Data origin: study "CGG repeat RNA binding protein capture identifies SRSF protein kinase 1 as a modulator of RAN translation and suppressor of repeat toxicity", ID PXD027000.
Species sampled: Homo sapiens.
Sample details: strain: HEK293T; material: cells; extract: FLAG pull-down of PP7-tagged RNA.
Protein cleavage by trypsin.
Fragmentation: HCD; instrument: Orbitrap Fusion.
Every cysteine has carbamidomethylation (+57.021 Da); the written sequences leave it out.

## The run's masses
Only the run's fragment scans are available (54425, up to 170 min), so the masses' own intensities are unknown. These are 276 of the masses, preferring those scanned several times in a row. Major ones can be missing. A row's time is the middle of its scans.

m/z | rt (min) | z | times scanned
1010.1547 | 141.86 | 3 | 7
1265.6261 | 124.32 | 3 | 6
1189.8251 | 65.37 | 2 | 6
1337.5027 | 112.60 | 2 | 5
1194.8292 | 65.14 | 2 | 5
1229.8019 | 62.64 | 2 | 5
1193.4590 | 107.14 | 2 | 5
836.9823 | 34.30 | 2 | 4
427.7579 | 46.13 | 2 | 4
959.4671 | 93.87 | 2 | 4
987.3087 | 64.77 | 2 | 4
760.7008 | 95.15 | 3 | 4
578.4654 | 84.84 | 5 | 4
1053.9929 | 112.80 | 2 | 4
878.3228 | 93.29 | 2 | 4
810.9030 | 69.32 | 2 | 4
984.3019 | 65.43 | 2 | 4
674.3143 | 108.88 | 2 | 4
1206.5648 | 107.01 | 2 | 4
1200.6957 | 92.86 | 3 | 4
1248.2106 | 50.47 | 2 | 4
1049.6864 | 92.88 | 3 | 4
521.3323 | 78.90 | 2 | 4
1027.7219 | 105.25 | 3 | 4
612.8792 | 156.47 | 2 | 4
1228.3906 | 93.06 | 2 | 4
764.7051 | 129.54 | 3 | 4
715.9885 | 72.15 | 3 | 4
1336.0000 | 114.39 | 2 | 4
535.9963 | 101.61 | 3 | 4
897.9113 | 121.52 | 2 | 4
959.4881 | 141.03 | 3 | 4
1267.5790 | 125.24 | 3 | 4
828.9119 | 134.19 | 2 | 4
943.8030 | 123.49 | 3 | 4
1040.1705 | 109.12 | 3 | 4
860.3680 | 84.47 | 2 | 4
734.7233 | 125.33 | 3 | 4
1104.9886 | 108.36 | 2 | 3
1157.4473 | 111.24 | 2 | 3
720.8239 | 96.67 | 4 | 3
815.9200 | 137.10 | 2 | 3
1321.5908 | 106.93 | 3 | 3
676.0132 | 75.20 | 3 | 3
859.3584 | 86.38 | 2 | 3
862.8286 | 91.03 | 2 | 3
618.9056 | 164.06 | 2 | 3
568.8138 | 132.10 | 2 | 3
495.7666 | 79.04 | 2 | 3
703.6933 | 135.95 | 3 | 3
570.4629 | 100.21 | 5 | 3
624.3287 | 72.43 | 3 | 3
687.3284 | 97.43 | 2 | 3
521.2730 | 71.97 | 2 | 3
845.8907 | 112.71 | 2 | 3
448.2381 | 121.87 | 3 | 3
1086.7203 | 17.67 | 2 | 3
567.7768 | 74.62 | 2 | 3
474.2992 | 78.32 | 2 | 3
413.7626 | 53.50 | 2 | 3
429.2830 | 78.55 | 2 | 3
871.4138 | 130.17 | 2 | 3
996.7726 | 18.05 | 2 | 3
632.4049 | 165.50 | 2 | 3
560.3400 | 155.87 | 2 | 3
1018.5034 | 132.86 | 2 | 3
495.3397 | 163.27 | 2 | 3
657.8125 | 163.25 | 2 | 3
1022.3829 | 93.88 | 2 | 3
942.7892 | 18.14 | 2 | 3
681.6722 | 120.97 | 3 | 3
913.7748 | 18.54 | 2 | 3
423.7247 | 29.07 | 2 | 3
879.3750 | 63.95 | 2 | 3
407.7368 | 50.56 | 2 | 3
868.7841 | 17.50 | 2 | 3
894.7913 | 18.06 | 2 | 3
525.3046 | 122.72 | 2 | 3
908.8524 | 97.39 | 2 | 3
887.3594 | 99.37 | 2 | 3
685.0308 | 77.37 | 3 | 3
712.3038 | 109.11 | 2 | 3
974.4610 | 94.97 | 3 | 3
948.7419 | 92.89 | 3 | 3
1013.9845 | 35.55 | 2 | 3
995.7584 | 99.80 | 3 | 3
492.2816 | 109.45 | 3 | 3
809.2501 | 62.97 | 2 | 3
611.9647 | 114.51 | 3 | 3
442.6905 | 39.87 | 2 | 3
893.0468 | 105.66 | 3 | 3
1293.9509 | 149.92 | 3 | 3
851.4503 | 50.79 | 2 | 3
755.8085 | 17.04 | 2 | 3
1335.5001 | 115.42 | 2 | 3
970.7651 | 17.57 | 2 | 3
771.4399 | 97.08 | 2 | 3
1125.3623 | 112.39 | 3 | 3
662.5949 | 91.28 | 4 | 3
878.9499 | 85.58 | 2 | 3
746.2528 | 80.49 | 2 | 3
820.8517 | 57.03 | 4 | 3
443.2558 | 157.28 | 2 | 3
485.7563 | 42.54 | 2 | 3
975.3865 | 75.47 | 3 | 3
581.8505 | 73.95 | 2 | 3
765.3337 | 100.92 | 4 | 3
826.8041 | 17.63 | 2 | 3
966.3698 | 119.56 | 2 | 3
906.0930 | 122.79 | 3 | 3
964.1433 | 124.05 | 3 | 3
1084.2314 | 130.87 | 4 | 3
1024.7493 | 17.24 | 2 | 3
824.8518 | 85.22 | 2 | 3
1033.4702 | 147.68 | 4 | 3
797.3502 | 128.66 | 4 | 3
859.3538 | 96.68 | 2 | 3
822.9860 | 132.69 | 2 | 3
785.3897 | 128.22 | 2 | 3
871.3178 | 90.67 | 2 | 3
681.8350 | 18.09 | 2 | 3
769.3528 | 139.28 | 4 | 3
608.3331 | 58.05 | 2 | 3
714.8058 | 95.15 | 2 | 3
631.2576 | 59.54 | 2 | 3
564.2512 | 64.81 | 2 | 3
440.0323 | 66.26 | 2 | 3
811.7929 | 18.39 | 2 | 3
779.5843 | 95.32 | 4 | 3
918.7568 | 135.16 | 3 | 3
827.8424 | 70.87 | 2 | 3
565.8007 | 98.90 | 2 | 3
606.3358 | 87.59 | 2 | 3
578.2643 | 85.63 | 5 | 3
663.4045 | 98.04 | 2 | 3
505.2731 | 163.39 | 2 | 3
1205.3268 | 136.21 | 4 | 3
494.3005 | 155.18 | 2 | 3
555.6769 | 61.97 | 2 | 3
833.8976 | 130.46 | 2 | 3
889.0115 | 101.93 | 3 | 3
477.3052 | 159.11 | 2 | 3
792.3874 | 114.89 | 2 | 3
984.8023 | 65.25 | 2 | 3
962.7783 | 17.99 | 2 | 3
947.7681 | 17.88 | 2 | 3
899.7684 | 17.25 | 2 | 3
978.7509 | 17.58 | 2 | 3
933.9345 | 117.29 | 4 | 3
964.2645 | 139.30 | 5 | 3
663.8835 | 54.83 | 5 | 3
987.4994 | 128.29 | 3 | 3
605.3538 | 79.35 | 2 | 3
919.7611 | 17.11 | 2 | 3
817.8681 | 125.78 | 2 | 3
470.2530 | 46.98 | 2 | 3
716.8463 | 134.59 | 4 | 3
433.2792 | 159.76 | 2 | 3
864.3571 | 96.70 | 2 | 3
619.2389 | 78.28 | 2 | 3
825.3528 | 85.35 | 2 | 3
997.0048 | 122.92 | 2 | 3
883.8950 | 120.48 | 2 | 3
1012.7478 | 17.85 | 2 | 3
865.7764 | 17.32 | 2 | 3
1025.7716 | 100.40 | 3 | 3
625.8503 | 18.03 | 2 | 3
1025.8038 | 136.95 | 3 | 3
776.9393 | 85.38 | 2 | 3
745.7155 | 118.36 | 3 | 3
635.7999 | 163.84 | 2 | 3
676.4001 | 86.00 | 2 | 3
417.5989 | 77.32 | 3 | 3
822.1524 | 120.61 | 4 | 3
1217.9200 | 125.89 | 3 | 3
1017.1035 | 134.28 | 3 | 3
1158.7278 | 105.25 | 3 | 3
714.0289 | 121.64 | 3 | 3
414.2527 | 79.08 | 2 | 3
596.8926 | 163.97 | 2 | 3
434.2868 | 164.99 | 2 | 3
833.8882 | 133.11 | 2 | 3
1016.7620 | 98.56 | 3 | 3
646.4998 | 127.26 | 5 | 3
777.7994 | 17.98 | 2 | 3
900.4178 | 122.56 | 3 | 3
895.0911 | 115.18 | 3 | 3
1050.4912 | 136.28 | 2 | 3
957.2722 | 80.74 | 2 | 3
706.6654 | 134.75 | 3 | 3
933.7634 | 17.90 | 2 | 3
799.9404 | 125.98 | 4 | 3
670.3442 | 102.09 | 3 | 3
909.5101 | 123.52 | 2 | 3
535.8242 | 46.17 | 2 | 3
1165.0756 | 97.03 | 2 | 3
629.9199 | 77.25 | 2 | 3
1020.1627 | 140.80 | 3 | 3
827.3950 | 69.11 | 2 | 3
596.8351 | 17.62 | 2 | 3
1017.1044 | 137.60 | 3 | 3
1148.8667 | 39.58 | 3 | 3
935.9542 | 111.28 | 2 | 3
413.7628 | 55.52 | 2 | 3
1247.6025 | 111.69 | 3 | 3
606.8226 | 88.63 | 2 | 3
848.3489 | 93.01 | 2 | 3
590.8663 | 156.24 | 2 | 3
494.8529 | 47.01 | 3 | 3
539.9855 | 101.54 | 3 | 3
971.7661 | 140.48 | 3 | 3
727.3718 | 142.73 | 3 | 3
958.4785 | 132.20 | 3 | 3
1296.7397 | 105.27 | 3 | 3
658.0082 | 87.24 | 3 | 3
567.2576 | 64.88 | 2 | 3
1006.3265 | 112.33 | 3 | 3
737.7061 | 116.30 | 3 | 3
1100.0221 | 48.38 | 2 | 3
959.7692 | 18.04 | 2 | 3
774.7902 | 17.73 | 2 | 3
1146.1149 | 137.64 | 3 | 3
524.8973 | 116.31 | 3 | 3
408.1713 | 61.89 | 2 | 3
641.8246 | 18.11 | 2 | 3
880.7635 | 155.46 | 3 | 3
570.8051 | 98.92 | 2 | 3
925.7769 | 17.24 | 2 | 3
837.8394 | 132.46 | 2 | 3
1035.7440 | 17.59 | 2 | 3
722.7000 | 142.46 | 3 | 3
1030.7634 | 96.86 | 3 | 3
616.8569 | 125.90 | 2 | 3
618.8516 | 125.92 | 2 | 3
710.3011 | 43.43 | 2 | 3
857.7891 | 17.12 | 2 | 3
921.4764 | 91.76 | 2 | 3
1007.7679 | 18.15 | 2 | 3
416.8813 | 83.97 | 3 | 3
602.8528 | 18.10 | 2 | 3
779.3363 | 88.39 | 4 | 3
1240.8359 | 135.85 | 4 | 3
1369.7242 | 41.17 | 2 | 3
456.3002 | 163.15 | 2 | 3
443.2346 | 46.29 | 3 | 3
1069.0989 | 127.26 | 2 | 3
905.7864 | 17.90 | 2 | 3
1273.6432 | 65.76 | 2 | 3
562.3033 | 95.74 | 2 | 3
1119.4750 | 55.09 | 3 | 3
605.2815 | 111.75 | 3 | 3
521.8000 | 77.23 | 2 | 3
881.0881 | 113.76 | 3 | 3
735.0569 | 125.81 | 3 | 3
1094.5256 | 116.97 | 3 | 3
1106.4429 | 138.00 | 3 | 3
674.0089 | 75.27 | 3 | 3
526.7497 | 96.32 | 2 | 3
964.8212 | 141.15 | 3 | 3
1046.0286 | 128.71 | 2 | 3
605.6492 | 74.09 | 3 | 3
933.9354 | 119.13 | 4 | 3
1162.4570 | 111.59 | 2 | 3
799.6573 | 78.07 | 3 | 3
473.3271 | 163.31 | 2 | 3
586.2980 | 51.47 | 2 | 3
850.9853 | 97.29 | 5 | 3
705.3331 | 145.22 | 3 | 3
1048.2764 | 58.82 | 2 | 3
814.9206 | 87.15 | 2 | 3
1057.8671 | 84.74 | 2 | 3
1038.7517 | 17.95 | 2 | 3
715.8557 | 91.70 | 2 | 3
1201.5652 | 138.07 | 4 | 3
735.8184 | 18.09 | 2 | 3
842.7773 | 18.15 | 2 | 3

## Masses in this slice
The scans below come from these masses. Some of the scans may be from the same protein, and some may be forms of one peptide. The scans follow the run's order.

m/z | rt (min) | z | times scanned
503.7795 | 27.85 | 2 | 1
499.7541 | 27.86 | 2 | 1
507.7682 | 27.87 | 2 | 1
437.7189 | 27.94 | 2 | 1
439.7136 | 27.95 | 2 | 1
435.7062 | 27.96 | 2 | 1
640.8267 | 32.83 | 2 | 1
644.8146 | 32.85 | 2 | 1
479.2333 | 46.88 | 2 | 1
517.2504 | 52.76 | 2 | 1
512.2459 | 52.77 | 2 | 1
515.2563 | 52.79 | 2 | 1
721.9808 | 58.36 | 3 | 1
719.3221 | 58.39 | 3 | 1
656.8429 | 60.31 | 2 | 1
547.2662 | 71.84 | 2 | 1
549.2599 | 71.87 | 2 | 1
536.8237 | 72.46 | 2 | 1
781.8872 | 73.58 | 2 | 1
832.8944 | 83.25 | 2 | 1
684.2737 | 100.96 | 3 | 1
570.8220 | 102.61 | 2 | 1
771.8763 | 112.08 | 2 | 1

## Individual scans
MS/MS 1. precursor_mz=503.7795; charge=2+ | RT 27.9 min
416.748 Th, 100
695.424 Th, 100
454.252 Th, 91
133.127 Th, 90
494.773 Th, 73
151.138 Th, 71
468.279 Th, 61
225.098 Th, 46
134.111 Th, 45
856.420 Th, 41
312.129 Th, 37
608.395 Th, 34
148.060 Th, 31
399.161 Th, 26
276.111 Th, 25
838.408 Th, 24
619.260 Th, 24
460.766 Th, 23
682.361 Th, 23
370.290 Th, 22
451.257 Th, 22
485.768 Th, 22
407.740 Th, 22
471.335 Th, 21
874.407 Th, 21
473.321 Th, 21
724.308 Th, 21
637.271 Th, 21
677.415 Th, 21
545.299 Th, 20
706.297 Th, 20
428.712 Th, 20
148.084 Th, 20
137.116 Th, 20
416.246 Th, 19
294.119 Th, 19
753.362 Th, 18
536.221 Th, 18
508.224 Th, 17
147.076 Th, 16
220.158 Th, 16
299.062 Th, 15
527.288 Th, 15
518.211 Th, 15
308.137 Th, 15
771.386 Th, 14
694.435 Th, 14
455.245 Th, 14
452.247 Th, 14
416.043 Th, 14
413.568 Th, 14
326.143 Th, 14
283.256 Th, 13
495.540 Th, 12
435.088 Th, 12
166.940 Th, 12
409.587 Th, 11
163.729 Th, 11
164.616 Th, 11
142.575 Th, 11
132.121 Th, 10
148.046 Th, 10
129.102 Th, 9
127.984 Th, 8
Annotated peaks:
| m/z | ion |
|---|---|
| 151.138 | y1 +K(+4) |
| 283.256 | y2 +K(+4) |
| 370.290 | y3 +S |
| 471.335 | y4 +T |
| 608.395 | y5 +H |
| 695.424 | y6 +S |
| 416.748 | y7^2+ +H |
| 312.129 | b3 +SSH |
| 399.161 | b4 +S |
| 536.221 | b5 +H |
| 637.271 | b6 +T |
| 724.308 | b7 +S |
| 856.420 | b8 +K(+4) |
| 428.712 | b8^2+ |
| 133.127 | y1-H2O |
| 134.111 | y1-NH3 |
| 677.415 | y6-H2O |
| 407.740 | y7-H2O^2+ |
| 451.257 | y8-H2O^2+ |
| 294.119 | b3-H2O |
| 518.211 | b5-H2O |
| 619.260 | b6-H2O |
| 706.297 | b7-H2O |
| 838.408 | b8-H2O |
| 147.076 | a2 |
| 508.224 | a5 |
| 494.773 | precursor-H2O^2+ |
| 220.158 | SK(+4) internal |
| 225.098 | SH internal |
| 308.137 | SHT-H2O internal |
| 326.143 | SHT internal |
Putative IDs:
* SSHSHTSK(+4)K(+4) [confident, 99%]
From: Peptidyl-prolyl cis-trans isomerase-like 4 (PPIL4, Q8WUA2)

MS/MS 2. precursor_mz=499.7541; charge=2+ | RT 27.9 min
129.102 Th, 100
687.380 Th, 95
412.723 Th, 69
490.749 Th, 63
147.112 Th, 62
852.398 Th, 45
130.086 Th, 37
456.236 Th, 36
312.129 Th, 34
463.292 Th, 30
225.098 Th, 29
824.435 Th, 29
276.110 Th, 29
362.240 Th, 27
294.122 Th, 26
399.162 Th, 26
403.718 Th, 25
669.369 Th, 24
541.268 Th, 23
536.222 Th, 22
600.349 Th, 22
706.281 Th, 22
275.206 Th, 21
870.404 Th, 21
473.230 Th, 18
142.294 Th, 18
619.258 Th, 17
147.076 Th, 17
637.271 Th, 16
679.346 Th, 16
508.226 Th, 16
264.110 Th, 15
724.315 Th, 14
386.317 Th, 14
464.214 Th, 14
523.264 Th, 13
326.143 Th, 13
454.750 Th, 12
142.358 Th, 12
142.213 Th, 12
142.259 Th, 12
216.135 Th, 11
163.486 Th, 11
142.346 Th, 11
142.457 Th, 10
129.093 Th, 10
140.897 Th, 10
Against scan 1, this peptide measures about 8.05 Da lighter. The peaks in common include scan 1's b3, b4, b5, b6 and b7. Moved by the same mass: scan 1's y2 to 275.206, y3 to 362.240, y4 to 463.292, y5 to 600.349, y6 to 687.380.
Annotated peaks:
| m/z | ion |
|---|---|
| 147.112 | y1 +K |
| 275.206 | y2 +K |
| 362.240 | y3 +S |
| 463.292 | y4 +T |
| 600.349 | y5 +H |
| 687.380 | y6 +S |
| 824.435 | y7 +H |
| 412.723 | y7^2+ |
| 456.236 | y8^2+ +S |
| 312.129 | b3 +SSH |
| 399.162 | b4 +S |
| 536.222 | b5 +H |
| 637.271 | b6 +T |
| 724.315 | b7 +S |
| 852.398 | b8 +K |
| 129.102 | y1-H2O |
| 130.086 | y1-NH3 |
| 669.369 | y6-H2O |
| 403.718 | y7-H2O^2+ |
| 294.122 | b3-H2O |
| 619.258 | b6-H2O |
| 706.281 | b7-H2O |
| 147.076 | a2 |
| 508.226 | a5 |
| 490.749 | precursor-H2O^2+ |
| 216.135 | SK internal |
| 225.098 | SH internal |
Putative IDs:
* SSHSHTSKK [confident, 99%]
From: Peptidyl-prolyl cis-trans isomerase-like 4 (PPIL4, Q8WUA2)

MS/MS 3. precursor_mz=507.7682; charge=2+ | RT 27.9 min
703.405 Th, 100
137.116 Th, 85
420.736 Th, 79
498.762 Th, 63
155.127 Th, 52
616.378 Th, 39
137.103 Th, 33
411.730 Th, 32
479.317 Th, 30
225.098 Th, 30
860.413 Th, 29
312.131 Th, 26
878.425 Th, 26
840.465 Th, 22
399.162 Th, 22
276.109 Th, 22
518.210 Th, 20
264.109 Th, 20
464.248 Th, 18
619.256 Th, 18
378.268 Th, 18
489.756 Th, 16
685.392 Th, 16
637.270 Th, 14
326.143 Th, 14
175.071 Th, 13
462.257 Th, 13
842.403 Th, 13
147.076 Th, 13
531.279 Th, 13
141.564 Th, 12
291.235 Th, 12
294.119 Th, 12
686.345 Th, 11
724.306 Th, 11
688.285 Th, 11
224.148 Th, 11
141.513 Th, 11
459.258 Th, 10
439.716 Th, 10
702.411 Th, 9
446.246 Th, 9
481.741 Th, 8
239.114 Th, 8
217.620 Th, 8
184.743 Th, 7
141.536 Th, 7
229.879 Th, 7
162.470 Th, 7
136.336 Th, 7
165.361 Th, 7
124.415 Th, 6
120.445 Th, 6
Relative to scan 2, the neutral mass is about 16.03 Da heavier. The peaks in common include scan 2's b3, b4, b6 and b7. Moved by the same mass: that scan's y2 to 291.235, y3 to 378.268, y4 to 479.317, y5 to 616.378, y6 to 703.405.
Annotated peaks:
| m/z | ion |
|---|---|
| 155.127 | y1 +K(+8) |
| 291.235 | y2 +K(+8) |
| 378.268 | y3 +S |
| 479.317 | y4 +T |
| 616.378 | y5 +H |
| 703.405 | y6 +S |
| 840.465 | y7 +H |
| 420.736 | y7^2+ |
| 464.248 | y8^2+ +S |
| 175.071 | b2 +SS |
| 312.131 | b3 +H |
| 399.162 | b4 +S |
| 637.270 | b6 +HT |
| 724.306 | b7 +S |
| 860.413 | b8 +K(+8) |
| 137.116 | y1-H2O |
| 685.392 | y6-H2O |
| 411.730 | y7-H2O^2+ |
| 294.119 | b3-H2O |
| 518.210 | b5-H2O |
| 619.256 | b6-H2O |
| 842.403 | b8-H2O |
| 147.076 | a2 |
| 498.762 | precursor-H2O^2+ |
| 224.148 | SK(+8) internal |
| 225.098 | SH internal |
| 239.114 | HT internal |
| 326.143 | SHT internal |
| 462.257 | HTSK(+8) internal |
Putative IDs:
* SSHSHTSK(+8)K(+8) [confident, 99%]
From: Peptidyl-prolyl cis-trans isomerase-like 4 (PPIL4, Q8WUA2)

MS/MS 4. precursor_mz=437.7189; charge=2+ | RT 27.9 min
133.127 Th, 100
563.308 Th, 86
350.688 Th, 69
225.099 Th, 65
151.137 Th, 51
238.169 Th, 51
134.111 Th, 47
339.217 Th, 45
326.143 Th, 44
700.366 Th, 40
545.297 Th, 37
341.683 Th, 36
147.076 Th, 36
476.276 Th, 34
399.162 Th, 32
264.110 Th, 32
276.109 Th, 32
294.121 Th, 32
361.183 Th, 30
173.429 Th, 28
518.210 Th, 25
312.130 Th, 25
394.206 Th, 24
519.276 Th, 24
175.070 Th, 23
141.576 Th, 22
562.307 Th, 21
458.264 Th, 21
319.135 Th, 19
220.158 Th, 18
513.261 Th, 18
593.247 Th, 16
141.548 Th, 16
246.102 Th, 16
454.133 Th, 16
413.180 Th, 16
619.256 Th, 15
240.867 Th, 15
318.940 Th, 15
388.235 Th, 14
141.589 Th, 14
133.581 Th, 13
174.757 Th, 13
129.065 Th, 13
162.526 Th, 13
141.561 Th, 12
Against scan 1, this peptide measures about 132.12 Da lighter. Recurring here: that scan's b3, b4 and y1. Shifted by that mass, divided by the ion's charge: scan 1's y3 to 238.169 (y2 here), y4 to 339.217 (y3 here), y5 to 476.276 (y4 here), y6 to 563.308 (y5 here), y7^2+ to 350.688 (y6^2+ here).
Annotated peaks:
| m/z | ion |
|---|---|
| 151.137 | y1 +K(+4) |
| 238.169 | y2 +S |
| 339.217 | y3 +T |
| 476.276 | y4 +H |
| 563.308 | y5 +S |
| 700.366 | y6 +H |
| 350.688 | y6^2+ |
| 394.206 | y7^2+ +S |
| 175.070 | b2 +SS |
| 312.130 | b3 +H |
| 399.162 | b4 +S |
| 319.135 | b6^2+ +HT |
| 133.127 | y1-H2O |
| 134.111 | y1-NH3 |
| 220.158 | y2-H2O |
| 458.264 | y4-H2O |
| 545.297 | y5-H2O |
| 341.683 | y6-H2O^2+ |
| 294.121 | b3-H2O |
| 518.210 | b5-H2O |
| 619.256 | b6-H2O |
| 147.076 | a2 |
| 225.099 | SH internal |
| 326.143 | SHT internal |
| 413.180 | SHTS internal |
Putative IDs:
* SSHSHTSK(+4) [confident, 99%]
From: Peptidyl-prolyl cis-trans isomerase-like 4 (PPIL4, Q8WUA2)

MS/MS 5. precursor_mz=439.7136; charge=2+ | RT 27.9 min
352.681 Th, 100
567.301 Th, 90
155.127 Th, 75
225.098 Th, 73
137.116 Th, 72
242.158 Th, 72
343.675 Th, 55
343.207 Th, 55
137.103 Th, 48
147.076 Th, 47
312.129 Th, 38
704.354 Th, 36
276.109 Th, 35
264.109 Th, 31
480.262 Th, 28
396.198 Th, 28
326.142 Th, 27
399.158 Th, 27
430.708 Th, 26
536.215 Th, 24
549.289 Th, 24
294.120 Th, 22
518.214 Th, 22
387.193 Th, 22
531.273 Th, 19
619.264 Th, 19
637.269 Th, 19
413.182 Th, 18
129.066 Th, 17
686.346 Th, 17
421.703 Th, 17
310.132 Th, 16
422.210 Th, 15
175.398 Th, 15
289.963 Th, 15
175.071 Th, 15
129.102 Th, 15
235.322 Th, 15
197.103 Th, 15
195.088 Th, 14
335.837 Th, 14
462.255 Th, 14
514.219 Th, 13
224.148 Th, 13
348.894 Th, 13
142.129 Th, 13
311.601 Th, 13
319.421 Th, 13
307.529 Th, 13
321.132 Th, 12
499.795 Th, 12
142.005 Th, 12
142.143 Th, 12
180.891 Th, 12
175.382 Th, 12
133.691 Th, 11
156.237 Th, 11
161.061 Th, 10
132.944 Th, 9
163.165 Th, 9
Against scan 3, the neutral mass is about 136.11 Da lighter. The peaks in common include that scan's b2, b3, b4, b6 and y1. Moved by the same mass: that scan's y3 to 242.158 (y2 here), y4 to 343.207 (y3 here), y5 to 480.262 (y4 here), y6 to 567.301 (y5 here), y7 to 704.354 (y6 here).
Annotated peaks:
| m/z | ion |
|---|---|
| 155.127 | y1 +K(+8) |
| 242.158 | y2 +S |
| 343.207 | y3 +T |
| 480.262 | y4 +H |
| 567.301 | y5 +S |
| 704.354 | y6 +H |
| 352.681 | y6^2+ |
| 396.198 | y7^2+ +S |
| 175.071 | b2 +SS |
| 312.129 | b3 +H |
| 399.158 | b4 +S |
| 536.215 | b5 +H |
| 637.269 | b6 +T |
| 137.116 | y1-H2O |
| 224.148 | y2-H2O |
| 462.255 | y4-H2O |
| 549.289 | y5-H2O |
| 686.346 | y6-H2O |
| 343.675 | y6-H2O^2+ |
| 387.193 | y7-H2O^2+ |
| 294.120 | b3-H2O |
| 518.214 | b5-H2O |
| 619.264 | b6-H2O |
| 310.132 | b6-H2O^2+ |
| 147.076 | a2 |
| 430.708 | precursor-H2O^2+ |
| 197.103 | SH-CO internal |
| 225.098 | SH internal |
Putative IDs:
* SSHSHTSK(+8) [confident, 99%]
From: Peptidyl-prolyl cis-trans isomerase-like 4 (PPIL4, Q8WUA2)

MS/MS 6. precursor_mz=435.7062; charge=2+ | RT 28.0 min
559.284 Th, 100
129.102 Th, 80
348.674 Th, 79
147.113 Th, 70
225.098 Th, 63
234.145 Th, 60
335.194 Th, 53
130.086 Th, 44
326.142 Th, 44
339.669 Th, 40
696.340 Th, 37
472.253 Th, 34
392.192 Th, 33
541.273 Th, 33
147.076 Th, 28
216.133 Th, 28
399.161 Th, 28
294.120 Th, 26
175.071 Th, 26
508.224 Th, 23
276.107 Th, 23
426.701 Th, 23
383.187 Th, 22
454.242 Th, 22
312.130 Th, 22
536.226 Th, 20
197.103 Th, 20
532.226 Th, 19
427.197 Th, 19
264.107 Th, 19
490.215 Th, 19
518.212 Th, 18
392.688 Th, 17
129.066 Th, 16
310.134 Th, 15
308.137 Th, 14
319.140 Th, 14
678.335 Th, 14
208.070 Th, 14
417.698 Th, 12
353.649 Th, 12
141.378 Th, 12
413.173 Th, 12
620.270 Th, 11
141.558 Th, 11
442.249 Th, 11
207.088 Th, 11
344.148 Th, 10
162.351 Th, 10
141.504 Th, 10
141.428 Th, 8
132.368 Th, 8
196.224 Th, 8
Against scan 4, the neutral mass is about 4.03 Da lighter. The peaks in common include scan 4's b2, b3, b4 and b6^2+. Moved by the same mass: that scan's y1 to 147.113, y2 to 234.145, y3 to 335.194, y4 to 472.253, y5 to 559.284.
Annotated peaks:
| m/z | ion |
|---|---|
| 147.113 | y1 +K |
| 234.145 | y2 +S |
| 335.194 | y3 +T |
| 472.253 | y4 +H |
| 559.284 | y5 +S |
| 696.340 | y6 +H |
| 348.674 | y6^2+ |
| 392.192 | y7^2+ +S |
| 175.071 | b2 +SS |
| 312.130 | b3 +H |
| 399.161 | b4 +S |
| 536.226 | b5 +H |
| 319.140 | b6^2+ +T |
| 129.102 | y1-H2O |
| 130.086 | y1-NH3 |
| 216.133 | y2-H2O |
| 454.242 | y4-H2O |
| 541.273 | y5-H2O |
| 678.335 | y6-H2O |
| 339.669 | y6-H2O^2+ |
| 383.187 | y7-H2O^2+ |
| 294.120 | b3-H2O |
| 518.212 | b5-H2O |
| 310.134 | b6-H2O^2+ |
| 353.649 | b7-H2O^2+ |
| 147.076 | a2 |
| 508.224 | a5 |
| 426.701 | precursor-H2O^2+ |
| 427.197 | precursor-NH3^2+ |
| 197.103 | SH-CO internal |
| 207.088 | SH-H2O internal |
| 225.098 | SH internal |
Putative IDs:
* SSHSHTSK [confident, 99%]
From: Peptidyl-prolyl cis-trans isomerase-like 4 (PPIL4, Q8WUA2)

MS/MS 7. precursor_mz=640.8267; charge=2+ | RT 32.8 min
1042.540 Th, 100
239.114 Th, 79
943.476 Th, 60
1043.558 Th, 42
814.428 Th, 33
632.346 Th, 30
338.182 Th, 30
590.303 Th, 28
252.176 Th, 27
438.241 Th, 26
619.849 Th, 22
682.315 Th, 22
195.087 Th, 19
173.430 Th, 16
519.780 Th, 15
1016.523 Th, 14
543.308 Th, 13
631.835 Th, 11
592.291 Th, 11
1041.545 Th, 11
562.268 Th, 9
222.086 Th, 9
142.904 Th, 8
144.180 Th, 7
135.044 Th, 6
Annotated peaks:
| m/z | ion |
|---|---|
| 252.176 | y2 +AR(+6) |
| 438.241 | y4 +GE |
| 682.315 | y6 +ED |
| 814.428 | y7 +K(+4) |
| 943.476 | y8 +E |
| 1042.540 | y9 +V |
| 590.303 | y10^2+ +H |
| 239.114 | b2 +TH |
| 338.182 | b3 +V |
Putative IDs:
* THVEK(+4)EDGEAR(+6) [confident, 99%]
From: SNW domain-containing protein 1 (SNW1, Q13573)

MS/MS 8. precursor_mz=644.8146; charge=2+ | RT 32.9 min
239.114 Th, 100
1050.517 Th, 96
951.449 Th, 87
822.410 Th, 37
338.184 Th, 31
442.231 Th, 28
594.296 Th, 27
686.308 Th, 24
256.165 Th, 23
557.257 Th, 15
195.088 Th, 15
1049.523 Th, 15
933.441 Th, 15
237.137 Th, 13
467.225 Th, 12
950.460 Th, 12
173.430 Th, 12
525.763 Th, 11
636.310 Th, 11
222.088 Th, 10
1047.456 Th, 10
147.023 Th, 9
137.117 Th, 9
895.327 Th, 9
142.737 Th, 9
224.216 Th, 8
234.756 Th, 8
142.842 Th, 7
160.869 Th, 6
Relative to scan 7, this peptide measures about 7.98 Da heavier. Shared peaks include scan 7's b2 and b3. Shifted by that mass, divided by the ion's charge: scan 7's y7 to 822.410, y8 to 951.449, y9 to 1050.517, y10^2+ to 594.296.
Annotated peaks:
| m/z | ion |
|---|---|
| 256.165 | y2 +AR(+10) |
| 442.231 | y4 +GE |
| 557.257 | y5 +D |
| 686.308 | y6 +E |
| 822.410 | y7 +K(+8) |
| 951.449 | y8 +E |
| 1050.517 | y9 +V |
| 525.763 | y9^2+ |
| 594.296 | y10^2+ +H |
| 239.114 | b2 +TH |
| 338.184 | b3 +V |
| 467.225 | b4 +E |
| 933.441 | y8-H2O |
| 636.310 | precursor-NH3^2+ |
| 237.137 | HV internal |
Putative IDs:
* THVEK(+8)EDGEAR(+10) [confident, 99%]
From: SNW domain-containing protein 1 (SNW1, Q13573)

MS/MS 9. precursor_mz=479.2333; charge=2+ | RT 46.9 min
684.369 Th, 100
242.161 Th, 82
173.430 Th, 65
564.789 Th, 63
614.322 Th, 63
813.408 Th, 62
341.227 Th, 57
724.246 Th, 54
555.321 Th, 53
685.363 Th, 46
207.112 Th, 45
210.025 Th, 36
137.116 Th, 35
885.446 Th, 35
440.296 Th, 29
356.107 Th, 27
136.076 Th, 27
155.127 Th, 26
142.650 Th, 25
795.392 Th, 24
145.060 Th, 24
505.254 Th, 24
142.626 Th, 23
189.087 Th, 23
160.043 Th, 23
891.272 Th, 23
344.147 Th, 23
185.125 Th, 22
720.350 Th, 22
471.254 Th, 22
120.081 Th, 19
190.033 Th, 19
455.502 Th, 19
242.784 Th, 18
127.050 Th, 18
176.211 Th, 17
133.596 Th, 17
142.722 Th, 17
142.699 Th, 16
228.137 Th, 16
Annotated peaks:
| m/z | ion |
|---|---|
| 155.127 | y1 +K(+8) |
| 242.161 | y2 +S |
| 341.227 | y3 +V |
| 440.296 | y4 +V |
| 555.321 | y5 +D |
| 684.369 | y6 +E |
| 813.408 | y7 +E |
| 145.060 | b2 +GS |
| 137.116 | y1-H2O |
| 795.392 | y7-H2O |
| 127.050 | b2-H2O |
| 344.147 | EDV internal |
Putative IDs:
* GSEEDVVSK(+8) [confident, 99%]
From: ORC ubiquitin ligase 1 (OBI1, Q5W0B1)

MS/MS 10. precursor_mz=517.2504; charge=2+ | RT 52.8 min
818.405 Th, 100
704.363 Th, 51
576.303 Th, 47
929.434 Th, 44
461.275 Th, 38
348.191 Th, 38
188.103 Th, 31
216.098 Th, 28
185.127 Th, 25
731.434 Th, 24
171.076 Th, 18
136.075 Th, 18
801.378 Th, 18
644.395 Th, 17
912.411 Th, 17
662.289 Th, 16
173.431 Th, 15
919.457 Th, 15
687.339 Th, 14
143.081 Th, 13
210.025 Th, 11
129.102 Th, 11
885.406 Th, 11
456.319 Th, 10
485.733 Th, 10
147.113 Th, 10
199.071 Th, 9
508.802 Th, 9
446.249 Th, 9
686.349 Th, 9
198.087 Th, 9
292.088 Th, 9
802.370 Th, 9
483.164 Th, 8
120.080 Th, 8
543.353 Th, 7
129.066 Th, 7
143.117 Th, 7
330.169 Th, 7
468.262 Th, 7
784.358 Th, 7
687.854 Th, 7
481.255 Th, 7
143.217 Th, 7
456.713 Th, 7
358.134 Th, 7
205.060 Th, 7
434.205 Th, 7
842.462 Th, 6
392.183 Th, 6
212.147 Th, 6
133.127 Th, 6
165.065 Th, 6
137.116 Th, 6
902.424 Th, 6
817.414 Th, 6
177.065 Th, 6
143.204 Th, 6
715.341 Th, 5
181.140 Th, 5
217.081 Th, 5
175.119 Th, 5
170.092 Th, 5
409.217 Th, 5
Annotated peaks:
| m/z | ion |
|---|---|
| 185.127 | y1 +R(+10) |
| 348.191 | y2 +Y |
| 461.275 | y3 +I |
| 576.303 | y4 +D |
| 704.363 | y5 +Q |
| 818.405 | y6 +N |
| 919.457 | y7 +T |
| 216.098 | b2 +NT |
| 686.349 | y5-H2O |
| 687.339 | y5-NH3 |
| 801.378 | y6-NH3 |
| 902.424 | y7-NH3 |
| 198.087 | b2-H2O |
| 199.071 | b2-NH3 |
| 188.103 | a2 |
| 358.134 | NQD internal |
| 392.183 | DIY internal |
| 136.075 | Y immonium |
Putative IDs:
* NTNQDIYR(+10) [confident, 99%]
From: Peptidyl-prolyl cis-trans isomerase-like 4 (PPIL4, Q8WUA2)

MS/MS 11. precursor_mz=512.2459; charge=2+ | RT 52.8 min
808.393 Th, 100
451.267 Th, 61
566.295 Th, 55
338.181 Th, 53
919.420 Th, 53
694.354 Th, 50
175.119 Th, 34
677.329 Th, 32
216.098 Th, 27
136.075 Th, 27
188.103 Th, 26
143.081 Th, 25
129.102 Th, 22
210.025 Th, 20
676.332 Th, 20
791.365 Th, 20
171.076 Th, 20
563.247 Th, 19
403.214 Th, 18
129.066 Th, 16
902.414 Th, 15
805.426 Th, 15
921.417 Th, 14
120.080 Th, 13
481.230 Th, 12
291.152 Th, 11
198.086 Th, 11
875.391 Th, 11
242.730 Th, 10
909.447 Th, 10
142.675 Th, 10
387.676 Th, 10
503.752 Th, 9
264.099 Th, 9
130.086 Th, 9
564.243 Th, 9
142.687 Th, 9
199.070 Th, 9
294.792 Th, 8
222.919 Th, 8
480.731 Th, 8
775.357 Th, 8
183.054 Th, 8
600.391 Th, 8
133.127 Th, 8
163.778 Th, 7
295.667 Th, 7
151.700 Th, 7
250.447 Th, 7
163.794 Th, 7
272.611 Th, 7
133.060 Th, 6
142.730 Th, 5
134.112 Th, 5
Relative to scan 10, this peptide measures about 10.01 Da lighter. Shared peaks include scan 10's b2. Moved by the same mass: that scan's y1 to 175.119, y2 to 338.181, y3 to 451.267, y4 to 566.295, y5 to 694.354.
Annotated peaks:
| m/z | ion |
|---|---|
| 175.119 | y1 +R |
| 338.181 | y2 +Y |
| 451.267 | y3 +I |
| 566.295 | y4 +D |
| 694.354 | y5 +Q |
| 808.393 | y6 +N |
| 909.447 | y7 +T |
| 216.098 | b2 +NT |
| 676.332 | y5-H2O |
| 677.329 | y5-NH3 |
| 791.365 | y6-NH3 |
| 198.086 | b2-H2O |
| 199.070 | b2-NH3 |
| 188.103 | a2 |
| 136.075 | Y immonium |
Putative IDs:
* NTNQDIYR [confident, 99%]
From: Peptidyl-prolyl cis-trans isomerase-like 4 (PPIL4, Q8WUA2)

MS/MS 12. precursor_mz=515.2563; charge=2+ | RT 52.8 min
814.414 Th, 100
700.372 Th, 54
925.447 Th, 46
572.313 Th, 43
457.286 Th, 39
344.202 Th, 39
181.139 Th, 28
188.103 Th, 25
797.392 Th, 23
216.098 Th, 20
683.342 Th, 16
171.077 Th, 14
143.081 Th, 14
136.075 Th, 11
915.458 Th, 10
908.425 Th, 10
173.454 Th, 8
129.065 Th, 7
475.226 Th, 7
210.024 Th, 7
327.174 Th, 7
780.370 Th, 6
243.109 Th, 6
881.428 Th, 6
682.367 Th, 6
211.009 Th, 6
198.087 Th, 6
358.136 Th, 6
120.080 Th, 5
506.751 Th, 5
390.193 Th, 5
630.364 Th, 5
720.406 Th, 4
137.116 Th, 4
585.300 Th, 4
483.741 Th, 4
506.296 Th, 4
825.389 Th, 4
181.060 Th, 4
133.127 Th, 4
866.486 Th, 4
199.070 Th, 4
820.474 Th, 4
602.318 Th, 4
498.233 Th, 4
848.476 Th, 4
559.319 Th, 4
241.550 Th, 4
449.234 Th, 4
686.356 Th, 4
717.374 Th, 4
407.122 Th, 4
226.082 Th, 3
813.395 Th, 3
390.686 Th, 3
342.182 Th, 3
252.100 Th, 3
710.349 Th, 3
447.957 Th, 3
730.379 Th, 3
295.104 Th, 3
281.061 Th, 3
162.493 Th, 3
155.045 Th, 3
Against scan 11, this peptide measures about 6.02 Da heavier. Recurring here: scan 11's b2. Shifted by that mass: that scan's y1 to 181.139, y2 to 344.202, y3 to 457.286, y4 to 572.313, y5 to 700.372.
Annotated peaks:
| m/z | ion |
|---|---|
| 181.139 | y1 +R(+6) |
| 344.202 | y2 +Y |
| 457.286 | y3 +I |
| 572.313 | y4 +D |
| 700.372 | y5 +Q |
| 814.414 | y6 +N |
| 915.458 | y7 +T |
| 216.098 | b2 +NT |
| 327.174 | y2-NH3 |
| 682.367 | y5-H2O |
| 683.342 | y5-NH3 |
| 797.392 | y6-NH3 |
| 449.234 | y7-H2O^2+ |
| 198.087 | b2-H2O |
| 199.070 | b2-NH3 |
| 188.103 | a2 |
| 243.109 | NQ internal |
| 358.136 | NQD internal |
| 136.075 | Y immonium |
Putative IDs:
* NTNQDIYR(+6) [confident, 99%]
From: Peptidyl-prolyl cis-trans isomerase-like 4 (PPIL4, Q8WUA2)

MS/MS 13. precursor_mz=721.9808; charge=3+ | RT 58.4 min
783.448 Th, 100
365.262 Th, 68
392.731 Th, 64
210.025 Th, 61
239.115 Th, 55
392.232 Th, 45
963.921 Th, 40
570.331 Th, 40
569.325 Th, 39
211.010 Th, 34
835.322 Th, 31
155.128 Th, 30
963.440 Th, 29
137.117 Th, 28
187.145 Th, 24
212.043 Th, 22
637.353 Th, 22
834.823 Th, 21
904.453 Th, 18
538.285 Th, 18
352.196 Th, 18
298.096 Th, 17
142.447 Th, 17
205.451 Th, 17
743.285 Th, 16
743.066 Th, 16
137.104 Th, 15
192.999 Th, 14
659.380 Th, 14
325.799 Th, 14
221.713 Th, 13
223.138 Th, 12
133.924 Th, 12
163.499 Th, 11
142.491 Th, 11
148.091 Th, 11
Annotated peaks:
| m/z | ion |
|---|---|
| 155.128 | y1 +K(+8) |
| 365.262 | y3 +PI |
| 239.115 | b2 +TH |
| 834.823 | b13^2+ |
| 137.117 | y1-H2O |
| 835.322 | b13^2+ isotope |
Putative IDs:
* THHCSEEK(+8)EDEDYMPIK(+8) [probable, 85%]
From: Peptidyl-prolyl cis-trans isomerase-like 4 (PPIL4, Q8WUA2)

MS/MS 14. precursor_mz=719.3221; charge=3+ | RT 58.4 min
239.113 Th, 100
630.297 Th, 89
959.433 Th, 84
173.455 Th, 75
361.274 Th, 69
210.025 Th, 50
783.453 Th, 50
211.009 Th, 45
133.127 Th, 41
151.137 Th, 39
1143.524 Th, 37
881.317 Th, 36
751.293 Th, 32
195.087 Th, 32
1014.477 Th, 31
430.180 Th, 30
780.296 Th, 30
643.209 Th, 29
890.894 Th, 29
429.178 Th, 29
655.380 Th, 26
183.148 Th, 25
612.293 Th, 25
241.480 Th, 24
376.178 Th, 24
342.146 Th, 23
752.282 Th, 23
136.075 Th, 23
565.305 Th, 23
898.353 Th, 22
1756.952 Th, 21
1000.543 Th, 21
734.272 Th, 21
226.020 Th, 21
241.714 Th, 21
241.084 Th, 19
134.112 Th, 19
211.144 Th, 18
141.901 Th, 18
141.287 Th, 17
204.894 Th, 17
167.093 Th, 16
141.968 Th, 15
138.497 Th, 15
Annotated peaks:
| m/z | ion |
|---|---|
| 151.137 | y1 +K(+4) |
| 361.274 | y3 +PI |
| 655.380 | y5 +YM |
| 1014.477 | y8 +DED |
| 1143.524 | y9 +E |
| 890.894 | y14^2+ |
| 959.433 | y15^2+ +H |
| 239.113 | b2 +TH |
| 376.178 | b3 +H |
| 752.282 | b6 +CSE |
| 881.317 | b7 +E |
| 751.293 | b12^2+ |
| 898.353 | b14^2+ +YM |
| 133.127 | y1-H2O |
| 134.112 | y1-NH3 |
| 734.272 | b6-H2O |
| 183.148 | PI-CO internal |
| 211.144 | PI internal |
| 136.075 | Y immonium |
Putative IDs:
* THHCSEEK(+4)EDEDYMPIK(+4) [confident, 99%]
From: Peptidyl-prolyl cis-trans isomerase-like 4 (PPIL4, Q8WUA2)

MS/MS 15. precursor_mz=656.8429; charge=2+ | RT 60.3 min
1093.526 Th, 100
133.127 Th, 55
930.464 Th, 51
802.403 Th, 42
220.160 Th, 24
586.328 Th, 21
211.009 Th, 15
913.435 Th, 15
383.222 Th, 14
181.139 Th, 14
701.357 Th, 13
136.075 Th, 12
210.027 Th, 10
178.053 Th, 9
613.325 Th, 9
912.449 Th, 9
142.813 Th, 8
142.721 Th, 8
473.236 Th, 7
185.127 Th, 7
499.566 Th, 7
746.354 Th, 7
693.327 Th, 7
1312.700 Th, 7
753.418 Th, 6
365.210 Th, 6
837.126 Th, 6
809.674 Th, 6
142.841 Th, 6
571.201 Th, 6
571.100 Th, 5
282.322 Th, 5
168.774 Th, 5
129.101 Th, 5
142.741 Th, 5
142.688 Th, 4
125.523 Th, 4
Annotated peaks:
| m/z | ion |
|---|---|
| 181.139 | y1 +R(+6) |
| 586.328 | y4 +LYE |
| 701.357 | y5 +D |
| 802.403 | y6 +T |
| 930.464 | y7 +Q |
| 1093.526 | y8 +Y |
| 613.325 | y9^2+ +K(+4) |
| 220.160 | b2 +SK(+4) |
| 383.222 | b3 +Y |
| 912.449 | y7-H2O |
| 913.435 | y7-NH3 |
| 365.210 | b3-H2O |
| 136.075 | Y immonium |
Putative IDs:
* SK(+4)YQTDLYER(+6) [confident, 99%]
From: Peptidyl-prolyl cis-trans isomerase-like 4 (PPIL4, Q8WUA2)

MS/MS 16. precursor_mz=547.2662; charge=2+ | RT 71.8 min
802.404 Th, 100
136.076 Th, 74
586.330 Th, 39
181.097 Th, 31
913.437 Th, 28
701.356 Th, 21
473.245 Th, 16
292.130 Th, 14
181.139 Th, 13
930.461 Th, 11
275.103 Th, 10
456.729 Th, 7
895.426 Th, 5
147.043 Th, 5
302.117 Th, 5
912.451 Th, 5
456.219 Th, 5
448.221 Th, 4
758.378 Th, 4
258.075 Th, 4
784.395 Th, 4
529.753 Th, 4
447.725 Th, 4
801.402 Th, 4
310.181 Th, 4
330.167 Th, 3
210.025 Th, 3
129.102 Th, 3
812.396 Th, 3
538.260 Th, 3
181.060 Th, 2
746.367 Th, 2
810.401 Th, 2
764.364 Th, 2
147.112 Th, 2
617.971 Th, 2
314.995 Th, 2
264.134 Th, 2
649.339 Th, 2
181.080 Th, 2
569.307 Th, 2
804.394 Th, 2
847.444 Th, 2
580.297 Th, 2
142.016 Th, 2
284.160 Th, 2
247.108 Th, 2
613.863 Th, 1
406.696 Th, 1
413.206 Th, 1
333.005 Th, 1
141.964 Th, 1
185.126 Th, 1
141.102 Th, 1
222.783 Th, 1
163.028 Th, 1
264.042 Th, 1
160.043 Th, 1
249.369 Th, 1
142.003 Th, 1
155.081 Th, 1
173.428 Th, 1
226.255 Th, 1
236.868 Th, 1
Against scan 15, this peptide measures about 219.15 Da lighter. The peaks in common include scan 15's y1, y4, y5, y6 and y7.
Annotated peaks:
| m/z | ion |
|---|---|
| 181.139 | y1 +R(+6) |
| 310.181 | y2 +E |
| 473.245 | y3 +Y |
| 586.330 | y4 +L |
| 701.356 | y5 +D |
| 802.404 | y6 +T |
| 930.461 | y7 +Q |
| 292.130 | b2 +YQ |
| 456.219 | y3-NH3 |
| 569.307 | y4-NH3 |
| 784.395 | y6-H2O |
| 912.451 | y7-H2O |
| 913.437 | y7-NH3 |
| 456.729 | y7-H2O^2+ |
| 275.103 | b2-NH3 |
| 264.134 | a2 |
| 538.260 | precursor-H2O^2+ |
| 330.167 | TDL internal |
| 136.076 | Y immonium |
Putative IDs:
* YQTDLYER(+6) [confident, 99%]
From: Peptidyl-prolyl cis-trans isomerase-like 4 (PPIL4, Q8WUA2)

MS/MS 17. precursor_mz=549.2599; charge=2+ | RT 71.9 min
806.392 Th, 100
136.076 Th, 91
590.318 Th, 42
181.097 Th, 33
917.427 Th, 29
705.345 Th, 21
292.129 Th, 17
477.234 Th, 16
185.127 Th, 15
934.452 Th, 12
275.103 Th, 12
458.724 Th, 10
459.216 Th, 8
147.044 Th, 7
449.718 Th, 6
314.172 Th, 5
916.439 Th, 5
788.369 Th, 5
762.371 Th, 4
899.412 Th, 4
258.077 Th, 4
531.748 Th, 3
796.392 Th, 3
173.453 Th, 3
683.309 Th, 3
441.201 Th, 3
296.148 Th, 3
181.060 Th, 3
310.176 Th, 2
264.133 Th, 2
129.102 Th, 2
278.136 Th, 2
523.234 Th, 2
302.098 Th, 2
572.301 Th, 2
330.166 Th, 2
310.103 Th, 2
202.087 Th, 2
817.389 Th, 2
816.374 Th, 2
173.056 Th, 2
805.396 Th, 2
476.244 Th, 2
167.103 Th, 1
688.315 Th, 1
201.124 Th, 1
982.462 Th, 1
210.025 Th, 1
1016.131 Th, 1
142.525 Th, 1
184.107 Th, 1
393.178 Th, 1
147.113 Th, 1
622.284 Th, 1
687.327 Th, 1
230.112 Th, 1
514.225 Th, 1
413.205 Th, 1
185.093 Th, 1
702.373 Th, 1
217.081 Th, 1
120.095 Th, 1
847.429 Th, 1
Compared with scan 16, the neutral mass is about 3.99 Da heavier. The peaks in common include that scan's b2. Shifted by that mass: scan 16's y1 to 185.127, y2 to 314.172, y3 to 477.234, y4 to 590.318, y5 to 705.345.
Annotated peaks:
| m/z | ion |
|---|---|
| 185.127 | y1 +R(+10) |
| 314.172 | y2 +E |
| 477.234 | y3 +Y |
| 590.318 | y4 +L |
| 705.345 | y5 +D |
| 806.392 | y6 +T |
| 934.452 | y7 +Q |
| 292.129 | b2 +YQ |
| 393.178 | b3 +T |
| 688.315 | y5-NH3 |
| 916.439 | y7-H2O |
| 917.427 | y7-NH3 |
| 458.724 | y7-H2O^2+ |
| 275.103 | b2-NH3 |
| 264.133 | a2 |
| 217.081 | TD internal |
| 230.112 | QT internal |
| 330.166 | TDL internal |
| 136.076 | Y immonium |
Putative IDs:
* YQTDLYER(+10) [confident, 99%]
From: Peptidyl-prolyl cis-trans isomerase-like 4 (PPIL4, Q8WUA2)

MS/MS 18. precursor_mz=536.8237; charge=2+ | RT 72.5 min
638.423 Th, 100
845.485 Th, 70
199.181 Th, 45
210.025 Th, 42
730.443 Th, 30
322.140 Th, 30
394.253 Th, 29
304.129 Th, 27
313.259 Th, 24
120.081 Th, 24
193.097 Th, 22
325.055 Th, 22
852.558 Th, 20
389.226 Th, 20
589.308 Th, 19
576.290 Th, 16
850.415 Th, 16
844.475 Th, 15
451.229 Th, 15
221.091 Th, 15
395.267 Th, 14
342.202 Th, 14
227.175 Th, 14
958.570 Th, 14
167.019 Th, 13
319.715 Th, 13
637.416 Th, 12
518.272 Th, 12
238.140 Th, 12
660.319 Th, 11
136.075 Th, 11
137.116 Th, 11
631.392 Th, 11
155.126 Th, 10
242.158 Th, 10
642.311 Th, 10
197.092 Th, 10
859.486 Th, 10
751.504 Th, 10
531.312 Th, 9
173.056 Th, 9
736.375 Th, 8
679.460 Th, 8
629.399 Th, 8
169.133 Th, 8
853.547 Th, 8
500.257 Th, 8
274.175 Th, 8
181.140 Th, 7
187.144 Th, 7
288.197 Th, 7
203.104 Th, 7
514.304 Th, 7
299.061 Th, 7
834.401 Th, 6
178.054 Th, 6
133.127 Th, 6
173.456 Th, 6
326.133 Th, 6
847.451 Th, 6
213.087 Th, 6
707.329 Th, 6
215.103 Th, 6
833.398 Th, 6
Annotated peaks:
| m/z | ion |
|---|---|
| 181.140 | y1 +R(+6) |
| 313.259 | y2 +K(+4) |
| 638.423 | y5 +PLD |
| 319.715 | y5^2+ |
| 751.504 | y6 +I |
| 852.558 | y7 +T |
| 221.091 | b2 +GY |
| 322.140 | b3 +T |
| 304.129 | b3-H2O |
| 193.097 | a2 |
| 136.075 | Y immonium |
Putative IDs:
* GYTIPLDK(+4)R(+6) [possible, 50%]
* GYTIPIDK(+4)R(+6) [possible, 50%]
These differ only by I and L, which have the same mass.
From: SNW domain-containing protein 1 (SNW1, Q13573)

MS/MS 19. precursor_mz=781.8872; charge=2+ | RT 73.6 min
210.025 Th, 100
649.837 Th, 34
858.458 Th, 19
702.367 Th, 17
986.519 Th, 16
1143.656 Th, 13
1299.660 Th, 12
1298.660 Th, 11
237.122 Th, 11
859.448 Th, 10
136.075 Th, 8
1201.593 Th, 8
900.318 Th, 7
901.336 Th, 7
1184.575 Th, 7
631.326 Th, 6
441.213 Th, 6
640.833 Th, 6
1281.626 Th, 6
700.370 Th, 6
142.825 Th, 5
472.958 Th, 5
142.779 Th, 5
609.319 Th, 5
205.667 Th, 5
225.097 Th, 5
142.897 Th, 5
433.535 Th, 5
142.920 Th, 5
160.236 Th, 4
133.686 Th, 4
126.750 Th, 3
Annotated peaks:
| m/z | ion |
|---|---|
| 631.326 | y6 |
| 702.367 | y7 +A |
| 858.458 | y9 +GV |
| 986.519 | y10 +Q |
| 1201.593 | y12 +SQ |
| 1298.660 | y13 +P |
| 649.837 | y13^2+ |
| 700.370 | y14^2+ +T |
| 1184.575 | y12-NH3 |
| 1281.626 | y13-NH3 |
| 640.833 | y13-H2O^2+ |
| 237.122 | a2 |
| 441.213 | PSQQ internal |
| 136.075 | Y immonium |
| 1299.660 | y13 isotope |
Putative IDs:
* YTPSQQGVAFNSGAK(+8) [confident, 99%]
From: SNW domain-containing protein 1 (SNW1, Q13573)

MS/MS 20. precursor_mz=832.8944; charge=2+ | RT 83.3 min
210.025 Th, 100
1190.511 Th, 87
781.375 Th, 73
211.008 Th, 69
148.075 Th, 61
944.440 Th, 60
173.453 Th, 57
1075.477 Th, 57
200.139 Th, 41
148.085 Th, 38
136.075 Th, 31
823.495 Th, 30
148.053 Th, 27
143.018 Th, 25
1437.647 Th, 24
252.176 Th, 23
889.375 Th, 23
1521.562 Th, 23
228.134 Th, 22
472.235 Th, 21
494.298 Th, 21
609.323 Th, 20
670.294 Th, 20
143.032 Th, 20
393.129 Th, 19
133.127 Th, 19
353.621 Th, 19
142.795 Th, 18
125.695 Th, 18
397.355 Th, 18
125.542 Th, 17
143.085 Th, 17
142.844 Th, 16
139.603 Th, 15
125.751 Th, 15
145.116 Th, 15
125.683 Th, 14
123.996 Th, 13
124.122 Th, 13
Annotated peaks:
| m/z | ion |
|---|---|
| 252.176 | y2 +AR(+6) |
| 494.298 | y4 +LE |
| 609.323 | y5 +D |
| 781.375 | y7 +GD |
| 944.440 | y8 +Y |
| 1075.477 | y9 +M |
| 1190.511 | y10 +D |
| 1437.647 | y12 +DK(+4) |
| 228.134 | b2 +NL |
| 200.139 | a2 |
| 136.075 | Y immonium |
Putative IDs:
* NLDK(+4)DMYGDDLEAR(+6) [confident, 99%]
From: SNW domain-containing protein 1 (SNW1, Q13573)

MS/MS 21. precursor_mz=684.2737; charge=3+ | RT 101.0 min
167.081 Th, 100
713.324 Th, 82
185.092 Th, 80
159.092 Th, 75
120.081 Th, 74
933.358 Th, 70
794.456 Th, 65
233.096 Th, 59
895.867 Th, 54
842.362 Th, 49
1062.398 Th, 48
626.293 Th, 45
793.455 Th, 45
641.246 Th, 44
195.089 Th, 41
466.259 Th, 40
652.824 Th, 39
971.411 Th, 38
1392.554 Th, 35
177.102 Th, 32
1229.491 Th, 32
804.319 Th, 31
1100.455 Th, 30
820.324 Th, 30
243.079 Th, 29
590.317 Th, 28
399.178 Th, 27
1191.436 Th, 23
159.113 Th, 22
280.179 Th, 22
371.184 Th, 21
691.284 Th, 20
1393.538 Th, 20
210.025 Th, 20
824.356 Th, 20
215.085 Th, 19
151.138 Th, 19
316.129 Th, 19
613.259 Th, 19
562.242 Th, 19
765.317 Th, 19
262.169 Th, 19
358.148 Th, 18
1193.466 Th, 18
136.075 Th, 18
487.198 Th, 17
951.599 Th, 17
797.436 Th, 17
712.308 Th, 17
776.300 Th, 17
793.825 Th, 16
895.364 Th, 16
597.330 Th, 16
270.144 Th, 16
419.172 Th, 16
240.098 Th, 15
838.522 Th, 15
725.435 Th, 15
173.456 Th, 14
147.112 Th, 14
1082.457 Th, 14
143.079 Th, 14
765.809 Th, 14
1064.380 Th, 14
Annotated peaks:
| m/z | ion |
|---|---|
| 151.138 | y1 +K(+4) |
| 280.179 | y2 +E |
| 466.259 | y3 +W |
| 626.293 | y4 +C |
| 713.324 | y5 +S |
| 842.362 | y6 +E |
| 971.411 | y7 +E |
| 1100.455 | y8 +E |
| 1229.491 | y9 +E |
| 1392.554 | y10 +Y |
| 765.317 | y11^2+ +H |
| 793.825 | y12^2+ +G |
| 895.867 | y14^2+ +GF |
| 262.169 | y2-H2O |
| 824.356 | y6-H2O |
| 1082.457 | y8-H2O |
| 243.079 | b2-H2O |
| 641.246 | b6-H2O |
| 804.319 | b7-H2O |
| 933.358 | b8-H2O |
| 1062.398 | b9-H2O |
| 1191.436 | b10-H2O |
| 233.096 | a2 |
| 195.089 | GH internal |
| 316.129 | WE internal |
| 358.148 | GHY internal |
| 399.178 | GFGH internal |
| 120.081 | F immonium |
| 136.075 | Y immonium |
| 159.092 | W immonium |
Putative IDs:
* EMGFGHYEEEESCWEK(+4) [confident, 99%]
From: Peptidyl-prolyl cis-trans isomerase-like 4 (PPIL4, Q8WUA2)

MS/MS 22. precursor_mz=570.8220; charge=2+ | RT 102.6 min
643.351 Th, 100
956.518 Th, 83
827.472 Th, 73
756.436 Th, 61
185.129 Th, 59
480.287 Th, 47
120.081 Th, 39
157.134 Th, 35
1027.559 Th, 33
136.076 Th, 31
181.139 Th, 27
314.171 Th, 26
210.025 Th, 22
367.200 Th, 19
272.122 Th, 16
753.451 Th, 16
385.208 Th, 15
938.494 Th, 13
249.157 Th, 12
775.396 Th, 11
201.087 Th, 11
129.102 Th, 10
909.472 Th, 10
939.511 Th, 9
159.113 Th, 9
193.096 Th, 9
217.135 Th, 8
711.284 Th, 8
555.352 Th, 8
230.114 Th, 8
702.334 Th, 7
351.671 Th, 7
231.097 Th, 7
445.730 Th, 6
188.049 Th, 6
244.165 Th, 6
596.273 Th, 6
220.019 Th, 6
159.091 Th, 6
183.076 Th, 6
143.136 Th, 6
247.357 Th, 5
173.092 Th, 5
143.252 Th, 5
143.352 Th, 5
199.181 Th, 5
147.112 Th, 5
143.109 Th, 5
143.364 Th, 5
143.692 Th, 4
Annotated peaks:
| m/z | ion |
|---|---|
| 181.139 | y1 +R(+6) |
| 367.200 | y3 +AD |
| 480.287 | y4 +I |
| 643.351 | y5 +Y |
| 756.436 | y6 +L |
| 827.472 | y7 +A |
| 956.518 | y8 +E |
| 1027.559 | y9 +A |
| 185.129 | b2 +LA |
| 314.171 | b3 +E |
| 385.208 | b4 +A |
| 157.134 | a2 |
| 173.092 | AE-CO internal |
| 183.076 | AE-H2O internal |
| 201.087 | AE internal |
| 272.122 | AEA internal |
| 136.076 | Y immonium |
Putative IDs:
* LAEALYIADR(+6) [confident, 99%]
From: SNW domain-containing protein 1 (SNW1, Q13573)

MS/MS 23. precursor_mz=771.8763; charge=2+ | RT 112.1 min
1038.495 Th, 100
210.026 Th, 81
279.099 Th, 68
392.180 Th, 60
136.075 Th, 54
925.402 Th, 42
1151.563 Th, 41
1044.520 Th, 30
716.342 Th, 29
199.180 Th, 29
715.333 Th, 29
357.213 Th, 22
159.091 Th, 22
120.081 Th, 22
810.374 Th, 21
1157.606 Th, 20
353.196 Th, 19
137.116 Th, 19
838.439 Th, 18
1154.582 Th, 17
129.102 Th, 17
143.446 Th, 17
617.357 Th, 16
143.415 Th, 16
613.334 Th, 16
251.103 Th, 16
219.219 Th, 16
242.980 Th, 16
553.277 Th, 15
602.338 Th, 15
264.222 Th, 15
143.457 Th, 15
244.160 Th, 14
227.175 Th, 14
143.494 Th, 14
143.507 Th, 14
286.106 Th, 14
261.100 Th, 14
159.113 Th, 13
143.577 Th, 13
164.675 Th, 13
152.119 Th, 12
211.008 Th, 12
Annotated peaks:
| m/z | ion |
|---|---|
| 353.196 | y3 +DSK(+4) |
| 553.277 | y5 +AE |
| 810.374 | y7 +EQ |
| 925.402 | y8 +D |
| 1038.495 | y9 +L |
| 1151.563 | y10 +I |
| 279.099 | b2 +YD |
| 392.180 | b3 +L |
| 251.103 | a2 |
| 199.180 | LI-CO internal |
| 227.175 | LI internal |
| 136.075 | Y immonium |
Putative IDs:
* YDLILDEQAEDSK(+4) [confident, 99%]
From: Peptidyl-prolyl cis-trans isomerase-like 4 (PPIL4, Q8WUA2)

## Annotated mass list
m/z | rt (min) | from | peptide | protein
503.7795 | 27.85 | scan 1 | SSHSHTSK(+4)K(+4) | PPIL4
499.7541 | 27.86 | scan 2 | SSHSHTSKK | PPIL4
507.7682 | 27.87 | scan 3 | SSHSHTSK(+8)K(+8) | PPIL4
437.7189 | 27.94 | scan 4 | SSHSHTSK(+4) | PPIL4
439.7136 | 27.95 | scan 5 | SSHSHTSK(+8) | PPIL4
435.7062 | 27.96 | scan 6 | SSHSHTSK | PPIL4
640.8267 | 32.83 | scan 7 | THVEK(+4)EDGEAR(+6) | SNW1
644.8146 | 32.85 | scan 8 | THVEK(+8)EDGEAR(+10) | SNW1
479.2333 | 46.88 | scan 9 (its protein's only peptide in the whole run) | GSEEDVVSK(+8) | OBI1 (rests on one peptide)
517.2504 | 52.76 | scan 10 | NTNQDIYR(+10) | PPIL4
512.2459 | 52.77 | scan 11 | NTNQDIYR | PPIL4
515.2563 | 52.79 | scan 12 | NTNQDIYR(+6) | PPIL4
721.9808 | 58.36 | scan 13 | THHCSEEK(+8)EDEDYMPIK(+8) | PPIL4
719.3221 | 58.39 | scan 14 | THHCSEEK(+4)EDEDYMPIK(+4) | PPIL4
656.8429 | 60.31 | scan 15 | SK(+4)YQTDLYER(+6) | PPIL4
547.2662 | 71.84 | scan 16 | YQTDLYER(+6) | PPIL4
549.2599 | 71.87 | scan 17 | YQTDLYER(+10) | PPIL4
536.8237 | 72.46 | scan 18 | GYTIPLDK(+4)R(+6) (I or L uncertain) | SNW1
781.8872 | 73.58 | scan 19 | YTPSQQGVAFNSGAK(+8) | SNW1
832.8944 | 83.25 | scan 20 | NLDK(+4)DMYGDDLEAR(+6) | SNW1
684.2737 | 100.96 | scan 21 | EMGFGHYEEEESCWEK(+4) | PPIL4
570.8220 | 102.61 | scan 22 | LAEALYIADR(+6) | SNW1
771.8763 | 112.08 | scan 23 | YDLILDEQAEDSK(+4) | PPIL4

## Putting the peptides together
- Scans 1, 2, 3, 4, 5, 6, 10, 11, 12, 13, 14, 15, 16, 17, 21 and 23: 8 peptides of Peptidyl-prolyl cis-trans isomerase-like 4 (PPIL4, Q8WUA2). These scans cover residues 363-384, 389-429 and 459-468 of its 492 residues.
- Scans 7, 8, 18, 19, 20 and 22: 5 peptides of SNW domain-containing protein 1 (SNW1, Q13573). These scans cover residues 179-193, 259-267, 287-296, 340-350 and 453-466 of its 536 residues.